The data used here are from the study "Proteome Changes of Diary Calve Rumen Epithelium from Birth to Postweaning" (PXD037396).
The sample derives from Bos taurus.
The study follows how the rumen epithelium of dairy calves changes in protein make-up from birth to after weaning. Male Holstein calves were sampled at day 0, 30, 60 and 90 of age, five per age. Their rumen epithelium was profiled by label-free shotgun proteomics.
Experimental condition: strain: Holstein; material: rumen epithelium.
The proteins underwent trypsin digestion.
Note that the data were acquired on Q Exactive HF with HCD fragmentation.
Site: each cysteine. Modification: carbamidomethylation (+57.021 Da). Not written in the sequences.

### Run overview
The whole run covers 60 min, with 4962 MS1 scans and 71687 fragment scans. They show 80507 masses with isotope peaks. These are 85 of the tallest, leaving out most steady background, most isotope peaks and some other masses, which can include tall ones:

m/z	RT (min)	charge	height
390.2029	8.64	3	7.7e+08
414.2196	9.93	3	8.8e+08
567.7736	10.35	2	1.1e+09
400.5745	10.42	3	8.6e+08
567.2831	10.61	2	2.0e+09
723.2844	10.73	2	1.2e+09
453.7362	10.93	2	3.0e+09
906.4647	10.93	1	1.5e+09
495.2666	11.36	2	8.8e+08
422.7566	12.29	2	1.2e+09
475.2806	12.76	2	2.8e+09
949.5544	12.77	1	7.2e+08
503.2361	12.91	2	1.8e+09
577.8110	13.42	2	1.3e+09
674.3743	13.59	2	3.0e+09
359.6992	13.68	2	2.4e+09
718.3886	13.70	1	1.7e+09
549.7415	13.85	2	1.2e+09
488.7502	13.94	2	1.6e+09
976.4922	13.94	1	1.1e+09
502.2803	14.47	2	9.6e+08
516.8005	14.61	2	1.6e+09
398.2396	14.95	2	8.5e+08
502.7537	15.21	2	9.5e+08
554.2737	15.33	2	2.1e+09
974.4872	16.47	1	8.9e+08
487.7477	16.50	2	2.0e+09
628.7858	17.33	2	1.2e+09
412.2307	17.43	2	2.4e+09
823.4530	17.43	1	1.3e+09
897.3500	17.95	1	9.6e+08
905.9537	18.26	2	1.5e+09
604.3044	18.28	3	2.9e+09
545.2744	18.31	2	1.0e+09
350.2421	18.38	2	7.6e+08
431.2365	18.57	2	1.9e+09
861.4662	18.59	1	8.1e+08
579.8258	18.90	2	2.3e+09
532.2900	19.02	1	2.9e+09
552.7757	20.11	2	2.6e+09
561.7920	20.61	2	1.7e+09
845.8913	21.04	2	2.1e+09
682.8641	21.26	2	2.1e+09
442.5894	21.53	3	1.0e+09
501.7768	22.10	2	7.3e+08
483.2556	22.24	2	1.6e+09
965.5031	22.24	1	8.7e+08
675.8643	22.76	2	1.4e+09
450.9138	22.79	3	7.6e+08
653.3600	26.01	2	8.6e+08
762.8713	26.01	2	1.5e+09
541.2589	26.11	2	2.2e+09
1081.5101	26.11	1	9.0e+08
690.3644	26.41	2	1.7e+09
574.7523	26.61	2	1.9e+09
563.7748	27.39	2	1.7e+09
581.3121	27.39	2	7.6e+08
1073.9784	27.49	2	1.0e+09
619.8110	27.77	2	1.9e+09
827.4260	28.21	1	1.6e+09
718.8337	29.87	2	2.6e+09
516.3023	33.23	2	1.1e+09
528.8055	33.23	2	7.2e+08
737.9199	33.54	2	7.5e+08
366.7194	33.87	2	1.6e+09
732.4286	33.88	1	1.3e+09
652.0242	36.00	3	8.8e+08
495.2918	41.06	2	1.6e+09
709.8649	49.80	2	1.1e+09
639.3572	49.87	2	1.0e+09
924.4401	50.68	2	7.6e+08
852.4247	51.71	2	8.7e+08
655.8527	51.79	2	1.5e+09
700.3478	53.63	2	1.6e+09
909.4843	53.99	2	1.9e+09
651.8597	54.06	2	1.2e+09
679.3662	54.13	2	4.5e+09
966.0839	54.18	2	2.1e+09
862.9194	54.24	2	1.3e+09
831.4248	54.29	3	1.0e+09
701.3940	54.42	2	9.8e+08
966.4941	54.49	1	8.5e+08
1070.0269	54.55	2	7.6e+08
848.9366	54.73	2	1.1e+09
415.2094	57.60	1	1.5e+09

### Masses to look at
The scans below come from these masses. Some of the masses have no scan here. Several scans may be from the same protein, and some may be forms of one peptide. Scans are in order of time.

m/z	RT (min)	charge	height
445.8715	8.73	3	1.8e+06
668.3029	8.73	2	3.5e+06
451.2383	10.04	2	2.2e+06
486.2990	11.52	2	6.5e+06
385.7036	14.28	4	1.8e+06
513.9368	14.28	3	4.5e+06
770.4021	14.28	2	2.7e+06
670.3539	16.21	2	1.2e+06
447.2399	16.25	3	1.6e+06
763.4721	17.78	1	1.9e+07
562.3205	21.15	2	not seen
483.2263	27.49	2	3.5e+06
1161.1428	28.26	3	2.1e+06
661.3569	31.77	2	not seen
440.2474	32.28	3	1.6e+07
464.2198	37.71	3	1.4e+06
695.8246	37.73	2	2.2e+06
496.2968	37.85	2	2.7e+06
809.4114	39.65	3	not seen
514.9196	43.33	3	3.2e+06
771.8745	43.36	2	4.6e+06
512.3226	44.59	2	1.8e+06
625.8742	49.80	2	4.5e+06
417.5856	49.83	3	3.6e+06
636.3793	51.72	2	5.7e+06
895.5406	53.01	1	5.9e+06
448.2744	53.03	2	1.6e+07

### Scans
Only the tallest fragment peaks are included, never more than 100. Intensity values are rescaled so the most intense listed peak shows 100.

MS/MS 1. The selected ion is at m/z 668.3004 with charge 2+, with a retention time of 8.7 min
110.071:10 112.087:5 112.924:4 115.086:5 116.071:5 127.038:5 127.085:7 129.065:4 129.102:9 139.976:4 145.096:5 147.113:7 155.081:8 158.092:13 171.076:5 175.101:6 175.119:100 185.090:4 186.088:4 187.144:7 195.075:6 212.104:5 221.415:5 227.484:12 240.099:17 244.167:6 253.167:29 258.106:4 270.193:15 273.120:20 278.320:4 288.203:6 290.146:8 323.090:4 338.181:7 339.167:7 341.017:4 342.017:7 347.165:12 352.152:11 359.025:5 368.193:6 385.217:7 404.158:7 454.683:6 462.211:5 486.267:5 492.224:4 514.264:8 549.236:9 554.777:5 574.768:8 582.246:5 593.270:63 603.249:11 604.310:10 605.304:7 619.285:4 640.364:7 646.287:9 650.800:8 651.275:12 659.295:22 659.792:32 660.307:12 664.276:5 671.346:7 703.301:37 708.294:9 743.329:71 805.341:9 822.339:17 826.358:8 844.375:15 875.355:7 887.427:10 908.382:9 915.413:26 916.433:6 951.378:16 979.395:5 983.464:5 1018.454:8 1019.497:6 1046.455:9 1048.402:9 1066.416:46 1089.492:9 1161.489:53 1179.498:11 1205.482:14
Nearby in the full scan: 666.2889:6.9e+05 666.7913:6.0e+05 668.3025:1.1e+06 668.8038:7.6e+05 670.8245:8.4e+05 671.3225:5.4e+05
What each peak is: 175.119 [y1] | 290.146 [y2] | 492.224 [y4] | 593.270 [y5] | 708.294 [y6] | 822.339 [y7] | 951.378 [y8] | 1066.416 [y9] | 270.193 [b2] | 385.217 [b3] | 514.264 [b4] | 743.329 [b6] | 844.375 [b7] | 915.413 [b8] | 1046.455 [b9] | 1161.489 [b10] | 158.092 [y1-NH3] | 273.120 [y2-NH3] | 404.158 [y3-NH3] | 1048.402 [y9-H2O] | 1205.482 [y10-NH3] | 603.249 [y10-NH3++] | 253.167 [b2-NH3] | 368.193 [b3-NH3] | 826.358 [b7-H2O] | 486.267 [a4] | 1018.454 [a9] | 659.295 [prec-H2O++] | 659.792 [prec-NH3++] | 112.087 [immonium R-NH3]
What it could be:
#1 IRDENDTAMDR (99%)
Source protein: Caspase-1 (CASP1, A0A3Q1MFA5)

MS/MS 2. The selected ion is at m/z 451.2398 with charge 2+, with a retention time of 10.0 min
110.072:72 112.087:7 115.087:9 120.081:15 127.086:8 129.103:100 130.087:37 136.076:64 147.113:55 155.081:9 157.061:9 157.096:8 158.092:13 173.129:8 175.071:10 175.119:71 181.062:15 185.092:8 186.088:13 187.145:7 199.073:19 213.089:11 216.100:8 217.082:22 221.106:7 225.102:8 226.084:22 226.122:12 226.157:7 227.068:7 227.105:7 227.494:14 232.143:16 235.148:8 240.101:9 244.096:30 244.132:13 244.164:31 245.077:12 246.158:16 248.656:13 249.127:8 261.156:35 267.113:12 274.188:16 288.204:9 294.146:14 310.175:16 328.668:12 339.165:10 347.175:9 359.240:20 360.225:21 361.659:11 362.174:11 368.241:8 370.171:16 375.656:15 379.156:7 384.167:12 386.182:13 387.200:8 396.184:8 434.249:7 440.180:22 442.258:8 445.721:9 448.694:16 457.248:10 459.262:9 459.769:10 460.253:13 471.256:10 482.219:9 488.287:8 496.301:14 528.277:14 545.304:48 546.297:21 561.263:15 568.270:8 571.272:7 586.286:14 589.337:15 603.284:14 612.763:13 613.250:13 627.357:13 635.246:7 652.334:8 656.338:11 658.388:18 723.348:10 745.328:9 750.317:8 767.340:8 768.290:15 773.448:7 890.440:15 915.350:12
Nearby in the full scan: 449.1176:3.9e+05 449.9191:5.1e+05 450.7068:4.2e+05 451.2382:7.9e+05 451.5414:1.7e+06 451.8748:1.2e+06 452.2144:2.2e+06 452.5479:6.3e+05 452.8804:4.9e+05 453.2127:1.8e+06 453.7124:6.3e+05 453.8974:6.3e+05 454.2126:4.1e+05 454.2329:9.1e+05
What each peak is: 147.113 [y1] | 261.156 [y2] | 360.225 [y3] | 488.287 [y4] | 545.304 [y5] | 658.388 [y6] | 244.096 [b2] | 129.103 [y1-H2O] | 130.087 [y1-NH3] | 244.132 [y2-NH3] | 471.256 [y4-NH3] | 528.277 [y5-NH3] | 226.084 [b2-H2O] | 227.068 [b2-NH3] | 339.165 [b3-H2O] | 396.184 [b4-H2O] | 216.100 [a2]
What it could be:
#1 ENLGQVNK (99%)
Source protein: Epoxide hydrolase 1 (EPHX1, A0A3Q1M9R4)

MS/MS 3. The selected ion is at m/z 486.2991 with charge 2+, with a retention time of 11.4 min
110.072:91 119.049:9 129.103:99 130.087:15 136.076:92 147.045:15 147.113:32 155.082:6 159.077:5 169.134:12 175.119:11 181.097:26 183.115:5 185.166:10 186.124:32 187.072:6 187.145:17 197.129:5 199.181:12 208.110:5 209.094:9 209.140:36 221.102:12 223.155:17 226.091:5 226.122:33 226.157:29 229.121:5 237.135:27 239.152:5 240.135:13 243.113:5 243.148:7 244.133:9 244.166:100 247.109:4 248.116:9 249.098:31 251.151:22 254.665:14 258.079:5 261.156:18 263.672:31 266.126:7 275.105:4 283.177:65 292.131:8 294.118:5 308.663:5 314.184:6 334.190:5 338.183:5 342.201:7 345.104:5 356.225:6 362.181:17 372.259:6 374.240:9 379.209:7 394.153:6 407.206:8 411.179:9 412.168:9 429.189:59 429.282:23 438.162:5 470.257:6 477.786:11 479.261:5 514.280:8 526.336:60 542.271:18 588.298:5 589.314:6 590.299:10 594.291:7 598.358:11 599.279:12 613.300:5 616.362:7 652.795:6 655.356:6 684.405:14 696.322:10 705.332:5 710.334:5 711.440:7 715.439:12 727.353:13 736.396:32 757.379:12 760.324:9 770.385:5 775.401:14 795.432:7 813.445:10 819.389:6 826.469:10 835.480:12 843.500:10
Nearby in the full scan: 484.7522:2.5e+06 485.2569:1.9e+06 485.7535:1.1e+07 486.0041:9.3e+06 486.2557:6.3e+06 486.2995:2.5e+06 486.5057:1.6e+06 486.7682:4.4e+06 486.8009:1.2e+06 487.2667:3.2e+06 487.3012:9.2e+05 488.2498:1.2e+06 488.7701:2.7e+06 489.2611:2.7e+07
What each peak is: 147.113 [y1] | 261.156 [y2] | 374.240 [y3] | 244.166 [y4++] | 616.362 [y5] | 715.439 [y6] | 843.500 [y7] | 356.225 [b3] | 598.358 [b5] | 711.440 [b6] | 129.103 [y1-H2O] | 130.087 [y1-NH3] | 244.133 [y2-NH3] | 826.469 [y7-NH3] | 239.152 [b2-H2O] | 240.135 [b2-NH3] | 477.786 [prec-NH3++]
What it could be:
#1 KQVEILNK (98%)
Source protein: Epoxide hydrolase 1 (EPHX1, A0A3Q1M9R4)

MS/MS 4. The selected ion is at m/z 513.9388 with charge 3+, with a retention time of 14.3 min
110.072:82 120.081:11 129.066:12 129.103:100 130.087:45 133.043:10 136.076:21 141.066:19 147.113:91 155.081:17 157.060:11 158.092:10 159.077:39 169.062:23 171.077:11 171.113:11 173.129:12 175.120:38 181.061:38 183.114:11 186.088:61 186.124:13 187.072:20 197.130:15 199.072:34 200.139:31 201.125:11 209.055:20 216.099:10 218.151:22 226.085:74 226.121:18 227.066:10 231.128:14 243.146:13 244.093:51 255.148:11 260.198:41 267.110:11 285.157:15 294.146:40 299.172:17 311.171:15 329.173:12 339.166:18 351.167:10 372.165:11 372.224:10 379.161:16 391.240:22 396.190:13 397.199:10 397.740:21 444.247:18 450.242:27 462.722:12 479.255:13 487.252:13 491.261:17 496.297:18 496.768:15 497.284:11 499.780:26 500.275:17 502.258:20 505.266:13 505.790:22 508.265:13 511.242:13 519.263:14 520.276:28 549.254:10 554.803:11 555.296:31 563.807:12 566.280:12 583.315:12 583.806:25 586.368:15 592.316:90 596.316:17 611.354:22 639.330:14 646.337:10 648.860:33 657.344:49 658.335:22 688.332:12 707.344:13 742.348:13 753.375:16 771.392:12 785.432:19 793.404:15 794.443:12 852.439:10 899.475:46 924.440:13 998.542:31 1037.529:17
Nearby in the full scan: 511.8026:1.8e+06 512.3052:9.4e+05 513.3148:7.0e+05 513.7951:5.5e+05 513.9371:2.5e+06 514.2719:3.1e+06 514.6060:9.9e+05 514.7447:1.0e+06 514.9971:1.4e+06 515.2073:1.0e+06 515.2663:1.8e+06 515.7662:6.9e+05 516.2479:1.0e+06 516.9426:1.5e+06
Against scan 2, this peptide measures about 638.33 Da heavier. Recurring here: that scan's b2 and y1. Moved by the same mass: that scan's y2 to 899.475 (y7 here), y3 to 998.542 (y8 here).
What each peak is: 147.113 [y1] | 260.198 [y2] | 391.240 [y3] | 520.276 [y4] | 657.344 [y5] | 329.173 [y5++] | 785.432 [y6] | 899.475 [y7] | 450.242 [y7++] | 998.542 [y8] | 499.780 [y8++] | 563.807 [y9++] | 592.316 [y10++] | 648.860 [y11++] | 244.093 [b2] | 129.103 [y1-H2O] | 130.087 [y1-NH3] | 639.330 [y5-H2O] | 491.261 [y8-NH3++] | 554.803 [y9-H2O++] | 555.296 [y9-NH3++] | 583.315 [y10-H2O++] | 583.806 [y10-NH3++] | 226.085 [b2-H2O] | 227.066 [b2-NH3] | 339.166 [b3-H2O] | 396.190 [b4-H2O] | 502.258 [b9-NH3++] | 566.280 [b10-H2O++] | 216.099 [a2] | 508.265 [prec-NH3+++] | 158.092 [internal GQ-CO] | 171.113 [internal LG] | 186.088 [internal GQ] | 243.146 [internal NK] | 267.110 [internal HE] | 285.157 [internal NLG] | 299.172 [internal LGQ] | 110.072 [immonium H]
What it could be:
#1 ENLGQVNKHEMLK (99%)
Source protein: Epoxide hydrolase 1 (EPHX1, A0A3Q1M9R4)

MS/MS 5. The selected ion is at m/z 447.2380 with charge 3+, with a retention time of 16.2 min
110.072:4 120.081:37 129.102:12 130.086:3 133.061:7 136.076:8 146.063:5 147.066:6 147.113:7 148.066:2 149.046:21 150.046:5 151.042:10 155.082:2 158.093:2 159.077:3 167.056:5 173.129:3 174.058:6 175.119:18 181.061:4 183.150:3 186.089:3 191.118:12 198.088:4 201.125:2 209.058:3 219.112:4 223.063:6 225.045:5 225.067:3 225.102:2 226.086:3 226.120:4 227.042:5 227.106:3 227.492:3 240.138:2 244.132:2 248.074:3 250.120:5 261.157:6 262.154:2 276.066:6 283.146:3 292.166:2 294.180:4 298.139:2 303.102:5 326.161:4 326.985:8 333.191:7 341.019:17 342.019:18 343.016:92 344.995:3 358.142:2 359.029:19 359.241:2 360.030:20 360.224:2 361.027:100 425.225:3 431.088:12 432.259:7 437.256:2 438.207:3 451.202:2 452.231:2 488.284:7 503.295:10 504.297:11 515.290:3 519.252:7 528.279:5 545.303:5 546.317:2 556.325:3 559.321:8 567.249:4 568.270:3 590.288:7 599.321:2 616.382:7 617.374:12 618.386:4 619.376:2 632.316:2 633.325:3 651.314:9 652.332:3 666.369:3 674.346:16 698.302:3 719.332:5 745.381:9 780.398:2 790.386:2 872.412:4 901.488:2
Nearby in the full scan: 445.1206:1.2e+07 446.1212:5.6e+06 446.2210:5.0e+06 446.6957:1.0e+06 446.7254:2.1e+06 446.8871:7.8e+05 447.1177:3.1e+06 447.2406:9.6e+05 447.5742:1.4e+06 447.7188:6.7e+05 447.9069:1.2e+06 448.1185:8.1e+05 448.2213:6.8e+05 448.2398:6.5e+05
Compared with scan 2, this peptide measures about 438.23 Da heavier. The peaks in common include scan 2's y1, y2, y3, y4 and y5.
What each peak is: 147.113 [y1] | 261.157 [y2] | 360.224 [y3] | 488.284 [y4] | 545.303 [y5] | 901.488 [y8] | 515.290 [y9++] | 568.270 [b4] | 129.102 [y1-H2O] | 130.086 [y1-NH3] | 244.132 [y2-NH3] | 528.279 [y5-NH3] | 283.146 [a2] | 120.081 [immonium F] | 136.076 [immonium Y]
What it could be:
#1 FYKENLGQVNK (90%)
Source protein: Epoxide hydrolase 1 (EPHX1, A0A3Q1M9R4)

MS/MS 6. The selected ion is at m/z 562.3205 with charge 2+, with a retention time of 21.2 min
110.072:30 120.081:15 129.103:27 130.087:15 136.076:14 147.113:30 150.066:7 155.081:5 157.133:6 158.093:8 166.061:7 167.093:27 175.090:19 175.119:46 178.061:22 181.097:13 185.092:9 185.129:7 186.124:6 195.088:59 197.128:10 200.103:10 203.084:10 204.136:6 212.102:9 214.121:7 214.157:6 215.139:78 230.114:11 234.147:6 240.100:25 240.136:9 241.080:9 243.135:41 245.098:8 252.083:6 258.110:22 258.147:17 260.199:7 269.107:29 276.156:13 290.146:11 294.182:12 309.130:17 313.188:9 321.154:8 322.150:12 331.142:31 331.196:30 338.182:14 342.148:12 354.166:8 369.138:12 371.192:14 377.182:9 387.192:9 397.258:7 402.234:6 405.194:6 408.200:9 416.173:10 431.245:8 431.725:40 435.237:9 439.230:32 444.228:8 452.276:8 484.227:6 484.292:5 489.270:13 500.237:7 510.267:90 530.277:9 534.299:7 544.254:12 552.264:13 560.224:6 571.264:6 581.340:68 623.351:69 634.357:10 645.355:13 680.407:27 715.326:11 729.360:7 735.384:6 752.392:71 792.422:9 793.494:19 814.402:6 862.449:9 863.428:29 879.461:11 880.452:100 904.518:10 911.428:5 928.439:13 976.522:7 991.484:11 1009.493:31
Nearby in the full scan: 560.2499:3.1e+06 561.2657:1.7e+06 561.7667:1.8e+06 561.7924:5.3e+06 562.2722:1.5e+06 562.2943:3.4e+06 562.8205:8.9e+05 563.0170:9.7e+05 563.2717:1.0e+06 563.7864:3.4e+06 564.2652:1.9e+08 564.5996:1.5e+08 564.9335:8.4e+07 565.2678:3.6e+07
What each peak is: 147.113 [y1] | 260.199 [y2] | 397.258 [y3] | 484.292 [y4] | 581.340 [y5] | 680.407 [y6] | 793.494 [y7] | 203.084 [b2] | 331.142 [b3] | 444.228 [b4] | 489.270 [b9++] | 129.103 [y1-H2O] | 130.087 [y1-NH3] | 904.518 [y8-NH3] | 452.276 [y8-H2O++] | 175.090 [a2] | 110.072 [immonium H]
What it could be:
#1 MAQLVPSHIK (99%)
Source protein: Epoxide hydrolase 1 (EPHX1, A0A3Q1M9R4)

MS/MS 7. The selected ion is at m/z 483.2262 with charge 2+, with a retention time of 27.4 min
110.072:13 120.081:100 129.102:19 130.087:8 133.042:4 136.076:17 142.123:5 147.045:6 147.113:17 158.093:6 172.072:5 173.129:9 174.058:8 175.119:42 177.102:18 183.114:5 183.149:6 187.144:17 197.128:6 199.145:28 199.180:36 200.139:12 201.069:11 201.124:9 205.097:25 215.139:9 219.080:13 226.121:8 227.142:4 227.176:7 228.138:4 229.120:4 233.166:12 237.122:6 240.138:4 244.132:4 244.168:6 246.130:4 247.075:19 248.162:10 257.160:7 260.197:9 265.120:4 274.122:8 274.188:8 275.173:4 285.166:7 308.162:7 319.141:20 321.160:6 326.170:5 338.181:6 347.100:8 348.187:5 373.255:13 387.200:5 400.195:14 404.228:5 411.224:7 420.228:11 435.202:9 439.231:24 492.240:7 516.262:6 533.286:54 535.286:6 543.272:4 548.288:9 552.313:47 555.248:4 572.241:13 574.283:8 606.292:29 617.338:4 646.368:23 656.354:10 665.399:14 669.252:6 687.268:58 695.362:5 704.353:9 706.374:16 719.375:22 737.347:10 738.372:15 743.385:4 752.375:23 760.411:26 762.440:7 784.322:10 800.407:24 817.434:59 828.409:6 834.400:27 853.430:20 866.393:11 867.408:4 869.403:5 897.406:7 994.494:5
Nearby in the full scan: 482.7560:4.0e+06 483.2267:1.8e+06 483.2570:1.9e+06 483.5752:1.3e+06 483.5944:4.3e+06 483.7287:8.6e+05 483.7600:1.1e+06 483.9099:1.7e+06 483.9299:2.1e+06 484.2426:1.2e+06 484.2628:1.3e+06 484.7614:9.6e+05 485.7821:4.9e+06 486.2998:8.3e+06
What each peak is: 147.113 [y1] | 260.197 [y2] | 420.228 [y3] | 606.292 [y5] | 719.375 [y6] | 834.400 [y7] | 247.075 [b2] | 129.102 [y1-H2O] | 130.087 [y1-NH3] | 219.080 [a2] | 133.042 [immonium C(cam)]
What it could be:
#1 MDLGECLK (90%)
Source protein: RNA-binding protein Luc7-like (LUC7L2, A0AAA9SAB4)

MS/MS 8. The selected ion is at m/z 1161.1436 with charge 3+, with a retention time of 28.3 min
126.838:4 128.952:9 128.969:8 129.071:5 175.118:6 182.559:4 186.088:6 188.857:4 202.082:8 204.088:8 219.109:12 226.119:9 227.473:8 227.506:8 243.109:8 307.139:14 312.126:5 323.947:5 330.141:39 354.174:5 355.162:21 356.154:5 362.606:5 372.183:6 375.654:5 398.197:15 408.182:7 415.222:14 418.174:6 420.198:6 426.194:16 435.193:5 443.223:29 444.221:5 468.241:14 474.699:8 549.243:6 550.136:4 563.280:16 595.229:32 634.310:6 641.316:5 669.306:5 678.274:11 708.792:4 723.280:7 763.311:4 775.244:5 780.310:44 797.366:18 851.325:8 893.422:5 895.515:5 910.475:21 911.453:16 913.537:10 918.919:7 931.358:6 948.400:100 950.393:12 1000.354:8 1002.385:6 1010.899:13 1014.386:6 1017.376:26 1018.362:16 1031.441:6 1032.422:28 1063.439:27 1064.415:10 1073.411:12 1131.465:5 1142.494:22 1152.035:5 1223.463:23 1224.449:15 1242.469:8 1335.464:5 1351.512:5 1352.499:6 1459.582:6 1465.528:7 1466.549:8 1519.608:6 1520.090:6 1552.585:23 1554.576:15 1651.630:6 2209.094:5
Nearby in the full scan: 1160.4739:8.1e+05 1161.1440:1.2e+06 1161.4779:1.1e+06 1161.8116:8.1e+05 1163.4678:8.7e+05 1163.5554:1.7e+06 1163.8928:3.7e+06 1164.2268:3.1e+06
What each peak is: none
What it could be: unidentified

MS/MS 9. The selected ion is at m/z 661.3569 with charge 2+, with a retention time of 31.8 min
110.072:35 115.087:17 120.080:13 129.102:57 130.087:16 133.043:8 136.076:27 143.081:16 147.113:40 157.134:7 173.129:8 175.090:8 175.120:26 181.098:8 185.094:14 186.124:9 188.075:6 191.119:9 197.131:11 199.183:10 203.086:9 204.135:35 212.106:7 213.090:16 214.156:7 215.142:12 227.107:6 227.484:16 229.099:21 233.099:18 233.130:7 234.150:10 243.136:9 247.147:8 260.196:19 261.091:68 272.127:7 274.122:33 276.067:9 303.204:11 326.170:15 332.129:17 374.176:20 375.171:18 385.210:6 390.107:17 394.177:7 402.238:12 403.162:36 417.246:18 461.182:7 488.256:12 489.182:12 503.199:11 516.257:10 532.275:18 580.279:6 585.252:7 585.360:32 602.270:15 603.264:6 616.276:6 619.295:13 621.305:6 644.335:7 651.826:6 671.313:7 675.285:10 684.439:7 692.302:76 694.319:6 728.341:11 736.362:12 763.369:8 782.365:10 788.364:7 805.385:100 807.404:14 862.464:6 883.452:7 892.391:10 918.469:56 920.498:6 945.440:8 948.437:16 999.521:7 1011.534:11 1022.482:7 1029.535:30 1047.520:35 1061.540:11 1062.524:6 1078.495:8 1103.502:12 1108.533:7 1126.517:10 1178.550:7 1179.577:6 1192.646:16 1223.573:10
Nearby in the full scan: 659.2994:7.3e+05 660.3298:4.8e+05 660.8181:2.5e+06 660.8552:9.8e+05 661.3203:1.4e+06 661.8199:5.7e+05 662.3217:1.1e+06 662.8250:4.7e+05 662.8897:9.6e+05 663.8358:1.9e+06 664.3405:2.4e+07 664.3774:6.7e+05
What each peak is: 147.113 [y1] | 260.196 [y2] | 585.360 [y5] | 684.439 [y6] | 1029.535 [y9] | 736.362 [b6] | 948.437 [b8] | 129.102 [y1-H2O] | 130.087 [y1-NH3] | 1011.534 [y9-H2O] | 136.076 [immonium Y]
What it could be:
#1 KYSEEVPDILK isolated at M+1 (80%)
Source protein: Caspase-1 (CASP1, A0A3Q1MFA5), if the peptide is right

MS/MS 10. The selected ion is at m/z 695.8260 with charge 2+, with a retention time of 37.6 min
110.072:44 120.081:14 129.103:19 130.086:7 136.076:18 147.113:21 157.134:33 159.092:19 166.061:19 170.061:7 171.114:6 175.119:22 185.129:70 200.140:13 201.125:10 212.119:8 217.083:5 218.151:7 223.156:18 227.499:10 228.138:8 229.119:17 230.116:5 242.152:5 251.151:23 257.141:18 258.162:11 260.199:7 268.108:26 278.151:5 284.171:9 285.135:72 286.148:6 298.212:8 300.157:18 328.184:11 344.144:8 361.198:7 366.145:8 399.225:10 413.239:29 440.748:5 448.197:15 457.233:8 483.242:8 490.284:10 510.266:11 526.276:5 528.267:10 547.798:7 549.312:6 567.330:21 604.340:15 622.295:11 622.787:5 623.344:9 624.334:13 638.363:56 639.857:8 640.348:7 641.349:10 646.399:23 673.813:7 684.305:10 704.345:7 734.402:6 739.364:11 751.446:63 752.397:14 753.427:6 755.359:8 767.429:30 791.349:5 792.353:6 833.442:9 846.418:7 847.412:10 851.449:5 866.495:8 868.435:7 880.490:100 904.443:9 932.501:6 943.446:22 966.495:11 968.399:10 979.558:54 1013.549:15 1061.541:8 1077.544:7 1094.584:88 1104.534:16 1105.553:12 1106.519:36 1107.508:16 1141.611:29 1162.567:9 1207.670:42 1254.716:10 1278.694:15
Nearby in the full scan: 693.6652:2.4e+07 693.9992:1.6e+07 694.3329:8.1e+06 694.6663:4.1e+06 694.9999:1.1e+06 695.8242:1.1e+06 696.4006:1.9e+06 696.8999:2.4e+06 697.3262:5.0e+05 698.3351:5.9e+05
What each peak is: 147.113 [y1] | 260.199 [y2] | 624.334 [y5] | 739.364 [y6] | 943.446 [y8] | 1106.519 [y9] | 622.295 [y10++] | 285.135 [b2] | 448.197 [b3] | 968.399 [b8] | 129.103 [y1-H2O] | 130.086 [y1-NH3] | 868.435 [y7-H2O] | 257.141 [a2] | 110.072 [immonium H] | 120.081 [immonium F] | 136.076 [immonium Y]
What it could be:
#1 FHYGFN(+0.98)SNYLK (95%)
Source protein: Epoxide hydrolase 1 (EPHX1, A0A3Q1M9R4)

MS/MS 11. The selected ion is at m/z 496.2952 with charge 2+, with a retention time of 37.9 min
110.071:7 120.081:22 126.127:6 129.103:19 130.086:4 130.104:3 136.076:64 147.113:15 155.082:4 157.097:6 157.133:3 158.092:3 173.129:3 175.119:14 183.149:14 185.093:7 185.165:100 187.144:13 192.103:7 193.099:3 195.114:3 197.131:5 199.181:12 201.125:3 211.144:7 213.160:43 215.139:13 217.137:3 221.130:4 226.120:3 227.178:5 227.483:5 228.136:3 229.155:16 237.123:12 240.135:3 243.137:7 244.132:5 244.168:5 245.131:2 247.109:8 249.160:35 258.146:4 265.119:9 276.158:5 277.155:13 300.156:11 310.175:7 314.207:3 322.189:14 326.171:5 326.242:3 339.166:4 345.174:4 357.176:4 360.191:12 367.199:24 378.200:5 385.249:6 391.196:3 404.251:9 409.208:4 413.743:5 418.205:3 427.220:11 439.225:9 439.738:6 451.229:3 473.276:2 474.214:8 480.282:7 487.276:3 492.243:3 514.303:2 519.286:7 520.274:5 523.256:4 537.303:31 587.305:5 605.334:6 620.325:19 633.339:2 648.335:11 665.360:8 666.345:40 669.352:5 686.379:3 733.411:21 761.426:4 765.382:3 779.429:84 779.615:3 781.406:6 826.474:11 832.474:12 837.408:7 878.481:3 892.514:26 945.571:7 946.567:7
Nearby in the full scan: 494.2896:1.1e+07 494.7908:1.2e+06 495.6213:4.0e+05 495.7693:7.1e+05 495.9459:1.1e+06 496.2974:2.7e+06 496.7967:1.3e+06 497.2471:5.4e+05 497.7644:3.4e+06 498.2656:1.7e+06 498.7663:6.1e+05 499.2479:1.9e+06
What each peak is: 147.113 [y1] | 310.175 [y2] | 367.199 [y3] | 480.282 [y4] | 537.303 [y5] | 666.345 [y6] | 779.429 [y7] | 892.514 [y8] | 213.160 [b2] | 326.242 [b3] | 129.103 [y1-H2O] | 130.086 [y1-NH3] | 520.274 [y5-NH3] | 648.335 [y6-H2O] | 761.426 [y7-H2O] | 185.165 [a2] | 228.136 [internal GLG] | 300.156 [internal LEG] | 357.176 [internal EGLG] | 391.196 [internal GLGY] | 136.076 [immonium Y] | 130.104 [y1-H2O isotope]
What it could be:
#1 VLLEGLGYK (99%)
Source protein: Caspase-1 (CASP1, A0A3Q1MFA5)
Probably co-isolated: YLYTLVITDKEK (3+, m/z 495.94): 276.158 [y2] | 277.155 [b2] | 404.251 [y3] | 620.325 [y5] | 733.411 [y6] | 832.474 [y7]

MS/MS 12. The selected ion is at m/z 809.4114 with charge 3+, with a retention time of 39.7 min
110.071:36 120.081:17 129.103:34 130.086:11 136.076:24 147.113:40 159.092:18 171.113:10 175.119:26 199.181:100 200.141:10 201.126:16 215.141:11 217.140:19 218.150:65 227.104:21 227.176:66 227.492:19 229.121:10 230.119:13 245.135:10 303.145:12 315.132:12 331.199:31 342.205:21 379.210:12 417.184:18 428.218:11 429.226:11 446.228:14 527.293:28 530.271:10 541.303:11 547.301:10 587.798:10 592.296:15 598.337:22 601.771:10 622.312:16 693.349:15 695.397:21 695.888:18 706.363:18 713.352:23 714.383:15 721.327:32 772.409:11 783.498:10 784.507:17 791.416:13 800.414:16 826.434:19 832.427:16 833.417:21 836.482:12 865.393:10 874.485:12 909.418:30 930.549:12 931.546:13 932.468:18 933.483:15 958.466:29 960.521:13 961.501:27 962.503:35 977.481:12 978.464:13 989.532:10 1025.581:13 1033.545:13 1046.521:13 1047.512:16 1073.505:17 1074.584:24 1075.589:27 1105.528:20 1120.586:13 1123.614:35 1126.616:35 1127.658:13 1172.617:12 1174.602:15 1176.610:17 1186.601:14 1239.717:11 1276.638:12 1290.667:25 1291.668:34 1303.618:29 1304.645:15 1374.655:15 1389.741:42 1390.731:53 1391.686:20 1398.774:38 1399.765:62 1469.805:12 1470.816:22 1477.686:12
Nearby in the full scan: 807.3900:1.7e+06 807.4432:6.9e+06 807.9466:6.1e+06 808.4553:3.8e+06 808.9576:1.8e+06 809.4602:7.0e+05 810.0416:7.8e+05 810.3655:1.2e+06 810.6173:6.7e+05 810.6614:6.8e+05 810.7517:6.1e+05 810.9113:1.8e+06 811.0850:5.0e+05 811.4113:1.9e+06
What each peak is: 175.119 [y1] | 527.293 [y5] | 598.337 [y6] | 713.352 [y7] | 826.434 [y8] | 1123.614 [y11] | 706.363 [b6] | 587.798 [b10++] | 1303.618 [b11]
What it could be:
#1 RPPEPEPELEEPSLLDAPAPSR (90%)
Source protein: Ribosome biogenesis protein BOP1 (BOP1, A0AAA9RTS3)

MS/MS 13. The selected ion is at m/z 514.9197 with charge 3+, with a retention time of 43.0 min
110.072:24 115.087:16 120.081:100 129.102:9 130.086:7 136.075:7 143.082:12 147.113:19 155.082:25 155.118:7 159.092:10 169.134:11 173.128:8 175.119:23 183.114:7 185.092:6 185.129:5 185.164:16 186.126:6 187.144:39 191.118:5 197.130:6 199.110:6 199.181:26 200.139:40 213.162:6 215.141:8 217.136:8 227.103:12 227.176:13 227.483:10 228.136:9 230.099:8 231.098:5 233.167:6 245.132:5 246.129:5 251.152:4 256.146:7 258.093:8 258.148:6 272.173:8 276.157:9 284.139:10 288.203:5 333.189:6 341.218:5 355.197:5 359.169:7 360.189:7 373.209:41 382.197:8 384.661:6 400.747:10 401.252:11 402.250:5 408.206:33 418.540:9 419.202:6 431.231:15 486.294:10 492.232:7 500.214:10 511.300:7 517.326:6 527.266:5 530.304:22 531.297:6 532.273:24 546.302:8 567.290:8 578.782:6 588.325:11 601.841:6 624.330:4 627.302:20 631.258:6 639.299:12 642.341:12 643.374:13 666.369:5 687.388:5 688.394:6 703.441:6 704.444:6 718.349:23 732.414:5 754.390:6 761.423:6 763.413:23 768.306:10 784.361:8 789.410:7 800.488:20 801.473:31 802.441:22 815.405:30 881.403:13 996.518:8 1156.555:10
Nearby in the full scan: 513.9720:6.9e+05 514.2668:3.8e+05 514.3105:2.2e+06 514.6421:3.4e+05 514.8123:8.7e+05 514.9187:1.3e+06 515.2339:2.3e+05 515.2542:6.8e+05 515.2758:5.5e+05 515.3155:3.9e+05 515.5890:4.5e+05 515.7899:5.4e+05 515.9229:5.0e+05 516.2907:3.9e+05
What each peak is: 147.113 [y1] | 276.157 [y2] | 373.209 [y3] | 486.294 [y4] | 754.390 [y6] | 996.518 [y8] | 1156.555 [y9] | 578.782 [y9++] | 627.302 [y10++] | 418.540 [y10+++] | 143.082 [b2] | 129.102 [y1-H2O] | 130.086 [y1-NH3] | 258.148 [y2-H2O] | 355.197 [y3-H2O] | 115.087 [a2] | 631.258 [internal PCELM] | 110.072 [immonium H] | 120.081 [immonium F]
What it could be:
#1 AAFPCELMHLPEK (99%)
Source protein: Epoxide hydrolase 1 (EPHX1, A0A3Q1M9R4)

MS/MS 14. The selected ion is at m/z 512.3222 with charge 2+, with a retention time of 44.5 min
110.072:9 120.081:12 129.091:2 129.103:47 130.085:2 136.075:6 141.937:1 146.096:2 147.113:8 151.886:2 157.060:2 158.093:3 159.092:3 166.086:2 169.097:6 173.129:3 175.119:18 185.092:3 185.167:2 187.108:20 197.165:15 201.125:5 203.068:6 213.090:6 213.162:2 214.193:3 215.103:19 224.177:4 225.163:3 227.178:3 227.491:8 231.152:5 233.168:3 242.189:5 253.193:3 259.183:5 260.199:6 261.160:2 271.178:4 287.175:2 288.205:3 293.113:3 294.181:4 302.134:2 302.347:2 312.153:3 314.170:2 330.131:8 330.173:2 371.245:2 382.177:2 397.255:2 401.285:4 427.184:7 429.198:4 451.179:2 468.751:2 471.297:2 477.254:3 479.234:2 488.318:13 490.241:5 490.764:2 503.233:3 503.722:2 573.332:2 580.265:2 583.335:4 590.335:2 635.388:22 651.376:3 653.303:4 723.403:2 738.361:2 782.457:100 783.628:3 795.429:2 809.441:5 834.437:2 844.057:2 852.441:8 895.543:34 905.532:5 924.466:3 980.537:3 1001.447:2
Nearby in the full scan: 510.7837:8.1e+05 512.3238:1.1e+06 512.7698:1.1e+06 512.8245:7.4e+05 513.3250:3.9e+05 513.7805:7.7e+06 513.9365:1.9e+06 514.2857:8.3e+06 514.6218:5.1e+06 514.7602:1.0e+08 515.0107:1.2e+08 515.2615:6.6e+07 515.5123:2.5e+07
What each peak is: 175.119 [y1] | 288.205 [y2] | 401.285 [y3] | 488.318 [y4] | 635.388 [y5] | 782.457 [y6] | 895.543 [y7] | 242.189 [b2] | 158.093 [y1-NH3] | 271.178 [y2-NH3] | 471.297 [y4-NH3] | 224.177 [b2-H2O] | 225.163 [b2-NH3] | 371.245 [b3-H2O] | 214.193 [a2] | 173.129 [internal SL-CO] | 201.125 [internal SL] | 261.160 [internal IF] | 382.177 [internal FFS] | 120.081 [immonium F]
What it could be:
#1 KIFFSLLR (99%)
Source protein: Epoxide hydrolase 1 (EPHX1, A0A3Q1M9R4)

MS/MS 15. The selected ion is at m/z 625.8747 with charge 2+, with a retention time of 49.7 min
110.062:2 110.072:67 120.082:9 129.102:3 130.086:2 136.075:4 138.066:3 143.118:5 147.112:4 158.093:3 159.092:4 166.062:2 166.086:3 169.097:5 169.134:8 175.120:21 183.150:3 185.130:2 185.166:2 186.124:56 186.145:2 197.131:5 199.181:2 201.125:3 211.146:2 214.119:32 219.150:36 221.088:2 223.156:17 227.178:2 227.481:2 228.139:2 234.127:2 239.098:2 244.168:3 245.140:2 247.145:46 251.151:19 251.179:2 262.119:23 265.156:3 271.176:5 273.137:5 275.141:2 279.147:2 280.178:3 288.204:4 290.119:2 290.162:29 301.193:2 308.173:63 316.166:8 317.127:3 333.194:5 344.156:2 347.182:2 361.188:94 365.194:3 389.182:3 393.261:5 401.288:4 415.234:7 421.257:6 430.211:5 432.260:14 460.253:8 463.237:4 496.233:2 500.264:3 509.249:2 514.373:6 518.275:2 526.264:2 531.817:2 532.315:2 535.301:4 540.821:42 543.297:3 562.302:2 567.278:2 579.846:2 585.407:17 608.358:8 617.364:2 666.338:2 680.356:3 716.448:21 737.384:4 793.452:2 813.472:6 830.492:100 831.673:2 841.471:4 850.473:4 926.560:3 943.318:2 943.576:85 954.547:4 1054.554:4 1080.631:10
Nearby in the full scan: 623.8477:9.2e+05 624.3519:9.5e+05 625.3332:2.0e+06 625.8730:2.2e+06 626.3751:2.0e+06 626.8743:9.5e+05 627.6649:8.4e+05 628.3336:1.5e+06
What each peak is: 175.120 [y1] | 288.204 [y2] | 401.288 [y3] | 514.373 [y4] | 585.407 [y5] | 716.448 [y6] | 830.492 [y7] | 943.576 [y8] | 1080.631 [y9] | 540.821 [y9++] | 308.173 [b3] | 421.257 [b4] | 535.301 [b5] | 666.338 [b6] | 737.384 [b7] | 850.473 [b8] | 158.093 [y1-NH3] | 271.176 [y2-NH3] | 813.472 [y7-NH3] | 926.560 [y8-NH3] | 532.315 [y9-NH3++] | 290.162 [b3-H2O] | 518.275 [b5-NH3] | 143.118 [a2] | 280.178 [a3] | 393.261 [a4] | 617.364 [prec-NH3++] | 185.130 [internal AL] | 199.181 [internal LI-CO] | 223.156 [internal LH-CO] | 227.178 [internal LI] | 251.151 [internal LH] | 317.127 [internal NMA] | 365.194 [internal HLN] | 430.211 [internal LNMA] | 496.233 [internal HLNM] | 110.072 [immonium H]
What it could be:
#1 GLHLNMALILR (99%)
Source protein: Epoxide hydrolase 1 (EPHX1, A0A3Q1M9R4)

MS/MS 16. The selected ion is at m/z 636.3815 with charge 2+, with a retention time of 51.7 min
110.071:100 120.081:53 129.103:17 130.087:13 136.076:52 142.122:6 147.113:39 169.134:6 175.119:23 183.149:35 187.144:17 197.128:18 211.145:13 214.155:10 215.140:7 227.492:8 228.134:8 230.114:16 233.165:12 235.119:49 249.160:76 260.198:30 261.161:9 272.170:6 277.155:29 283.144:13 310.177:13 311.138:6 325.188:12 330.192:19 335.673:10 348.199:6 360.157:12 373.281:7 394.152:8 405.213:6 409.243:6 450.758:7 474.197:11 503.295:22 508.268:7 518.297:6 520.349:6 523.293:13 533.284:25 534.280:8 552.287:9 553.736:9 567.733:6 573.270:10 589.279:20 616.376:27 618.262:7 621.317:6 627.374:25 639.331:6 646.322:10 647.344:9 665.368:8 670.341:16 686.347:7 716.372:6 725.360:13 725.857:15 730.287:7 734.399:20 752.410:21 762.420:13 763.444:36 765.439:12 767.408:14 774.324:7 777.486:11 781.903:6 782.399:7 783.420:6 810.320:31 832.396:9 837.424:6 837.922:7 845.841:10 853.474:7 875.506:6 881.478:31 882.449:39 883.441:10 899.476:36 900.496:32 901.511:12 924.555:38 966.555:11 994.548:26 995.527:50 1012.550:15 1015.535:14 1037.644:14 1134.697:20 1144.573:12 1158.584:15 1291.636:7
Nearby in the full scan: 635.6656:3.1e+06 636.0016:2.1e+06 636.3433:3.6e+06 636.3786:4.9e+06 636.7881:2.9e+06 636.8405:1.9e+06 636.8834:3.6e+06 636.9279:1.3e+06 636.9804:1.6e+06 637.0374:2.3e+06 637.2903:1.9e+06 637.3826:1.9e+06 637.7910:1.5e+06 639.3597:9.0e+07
What each peak is: 147.113 [y1] | 260.198 [y2] | 373.281 [y3] | 520.349 [y4] | 777.486 [y7] | 924.555 [y8] | 1037.644 [y9] | 1134.697 [y10] | 235.119 [b2] | 348.199 [b3] | 552.287 [b5] | 639.331 [b6] | 752.410 [b7] | 899.476 [b8] | 1012.550 [b9] | 129.103 [y1-H2O] | 130.087 [y1-NH3] | 330.192 [b3-H2O] | 534.280 [b5-H2O] | 621.317 [b6-H2O] | 734.399 [b7-H2O] | 881.478 [b8-H2O] | 994.548 [b9-H2O] | 627.374 [prec-H2O++] | 405.213 [internal IFGS] | 110.071 [immonium H] | 120.081 [immonium F]
What it could be:
#1 HPIFGSLFIIK (99%)
Source protein: Caspase-1 (CASP1, A0A3Q1MFA5)
Probably co-isolated: IYLDMLNVYK (2+, m/z 636.34): 277.155 [b2] | 310.177 [y2] | 409.243 [y3] | 767.408 [y6] | 995.527 [y8] | 1158.584 [y9]

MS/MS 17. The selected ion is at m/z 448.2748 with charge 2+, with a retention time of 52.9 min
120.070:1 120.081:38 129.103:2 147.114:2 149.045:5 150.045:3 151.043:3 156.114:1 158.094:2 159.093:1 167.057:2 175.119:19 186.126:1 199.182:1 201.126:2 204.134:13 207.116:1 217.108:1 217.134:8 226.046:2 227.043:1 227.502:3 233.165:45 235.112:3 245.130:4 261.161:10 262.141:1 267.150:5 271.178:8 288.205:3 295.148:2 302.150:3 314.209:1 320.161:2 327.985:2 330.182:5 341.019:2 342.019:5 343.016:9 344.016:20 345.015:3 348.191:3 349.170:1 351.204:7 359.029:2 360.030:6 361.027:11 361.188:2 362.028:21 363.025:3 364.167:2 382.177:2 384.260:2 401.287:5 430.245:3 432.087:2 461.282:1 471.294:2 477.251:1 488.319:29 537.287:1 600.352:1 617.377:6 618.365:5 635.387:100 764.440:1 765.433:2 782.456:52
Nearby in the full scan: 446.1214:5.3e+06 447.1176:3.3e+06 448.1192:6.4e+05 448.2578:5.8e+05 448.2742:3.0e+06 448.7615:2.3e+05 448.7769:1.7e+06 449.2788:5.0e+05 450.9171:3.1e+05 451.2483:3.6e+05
Against scan 14, this peptide measures about 128.09 Da lighter. Recurring here: that scan's y1, y2, y3, y4, y5 and y6.
What each peak is: 175.119 [y1] | 288.205 [y2] | 401.287 [y3] | 488.319 [y4] | 635.387 [y5] | 782.456 [y6] | 261.161 [b2] | 158.094 [y1-NH3] | 271.178 [y2-NH3] | 384.260 [y3-NH3] | 471.294 [y4-NH3] | 617.377 [y5-H2O] | 618.365 [y5-NH3] | 764.440 [y6-H2O] | 765.433 [y6-NH3] | 477.251 [b4-H2O] | 233.165 [a2] | 314.209 [internal SLL] | 330.182 [internal FSL-H2O] | 348.191 [internal FSL] | 364.167 [internal FFS-H2O] | 382.177 [internal FFS] | 120.081 [immonium F]
What it could be:
#1 IFFSLLR (98%)
Source protein: Epoxide hydrolase 1 (EPHX1, A0A3Q1M9R4)

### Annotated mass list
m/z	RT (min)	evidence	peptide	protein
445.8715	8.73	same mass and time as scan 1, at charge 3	IRDENDTAMDR	CASP1
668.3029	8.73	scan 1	IRDENDTAMDR	CASP1
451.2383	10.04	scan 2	ENLGQVNK	EPHX1
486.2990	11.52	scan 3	KQVEILNK	EPHX1
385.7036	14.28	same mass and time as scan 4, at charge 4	ENLGQVNKHEMLK	EPHX1
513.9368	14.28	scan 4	ENLGQVNKHEMLK	EPHX1
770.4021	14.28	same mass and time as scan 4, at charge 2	ENLGQVNKHEMLK	EPHX1
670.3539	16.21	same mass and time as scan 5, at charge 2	FYKENLGQVNK	EPHX1
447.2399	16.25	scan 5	FYKENLGQVNK	EPHX1
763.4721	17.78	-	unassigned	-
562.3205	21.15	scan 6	MAQLVPSHIK	EPHX1
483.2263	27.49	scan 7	MDLGECLK	LUC7L2
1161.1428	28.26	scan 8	unassigned	-
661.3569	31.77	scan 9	KYSEEVPDILK isolated at M+1 (uncertain)	CASP1, if the peptide is right
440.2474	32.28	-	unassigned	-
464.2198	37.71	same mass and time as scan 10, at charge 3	FHYGFN(+0.98)SNYLK	EPHX1
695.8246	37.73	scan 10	FHYGFN(+0.98)SNYLK	EPHX1
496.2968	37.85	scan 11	VLLEGLGYK	CASP1
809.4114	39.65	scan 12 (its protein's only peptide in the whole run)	RPPEPEPELEEPSLLDAPAPSR	BOP1 (rests on one peptide)
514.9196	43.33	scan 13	AAFPCELMHLPEK	EPHX1
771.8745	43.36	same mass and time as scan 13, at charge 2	AAFPCELMHLPEK	EPHX1
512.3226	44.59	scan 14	KIFFSLLR	EPHX1
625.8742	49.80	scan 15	GLHLNMALILR	EPHX1
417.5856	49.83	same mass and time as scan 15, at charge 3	GLHLNMALILR	EPHX1
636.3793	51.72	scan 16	HPIFGSLFIIK	CASP1
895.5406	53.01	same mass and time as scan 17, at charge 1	IFFSLLR	EPHX1
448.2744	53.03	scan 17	IFFSLLR	EPHX1

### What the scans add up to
- Scans 1, 11 and 16: 3 peptides of Caspase-1 (CASP1, A0A3Q1MFA5). These scans cover residues 43-53, 190-198 and 341-351 of its 403 residues. Scan 9 may belong here too.
- Scans 2, 3, 4, 5, 6, 10, 13, 14, 15 and 17: 10 peptides of Epoxide hydrolase 1 (EPHX1, A0A3Q1M9R4). These scans cover residues 140-150, 164-171, 294-314, 346-353, 431-446 and 454-466 of its 510 residues.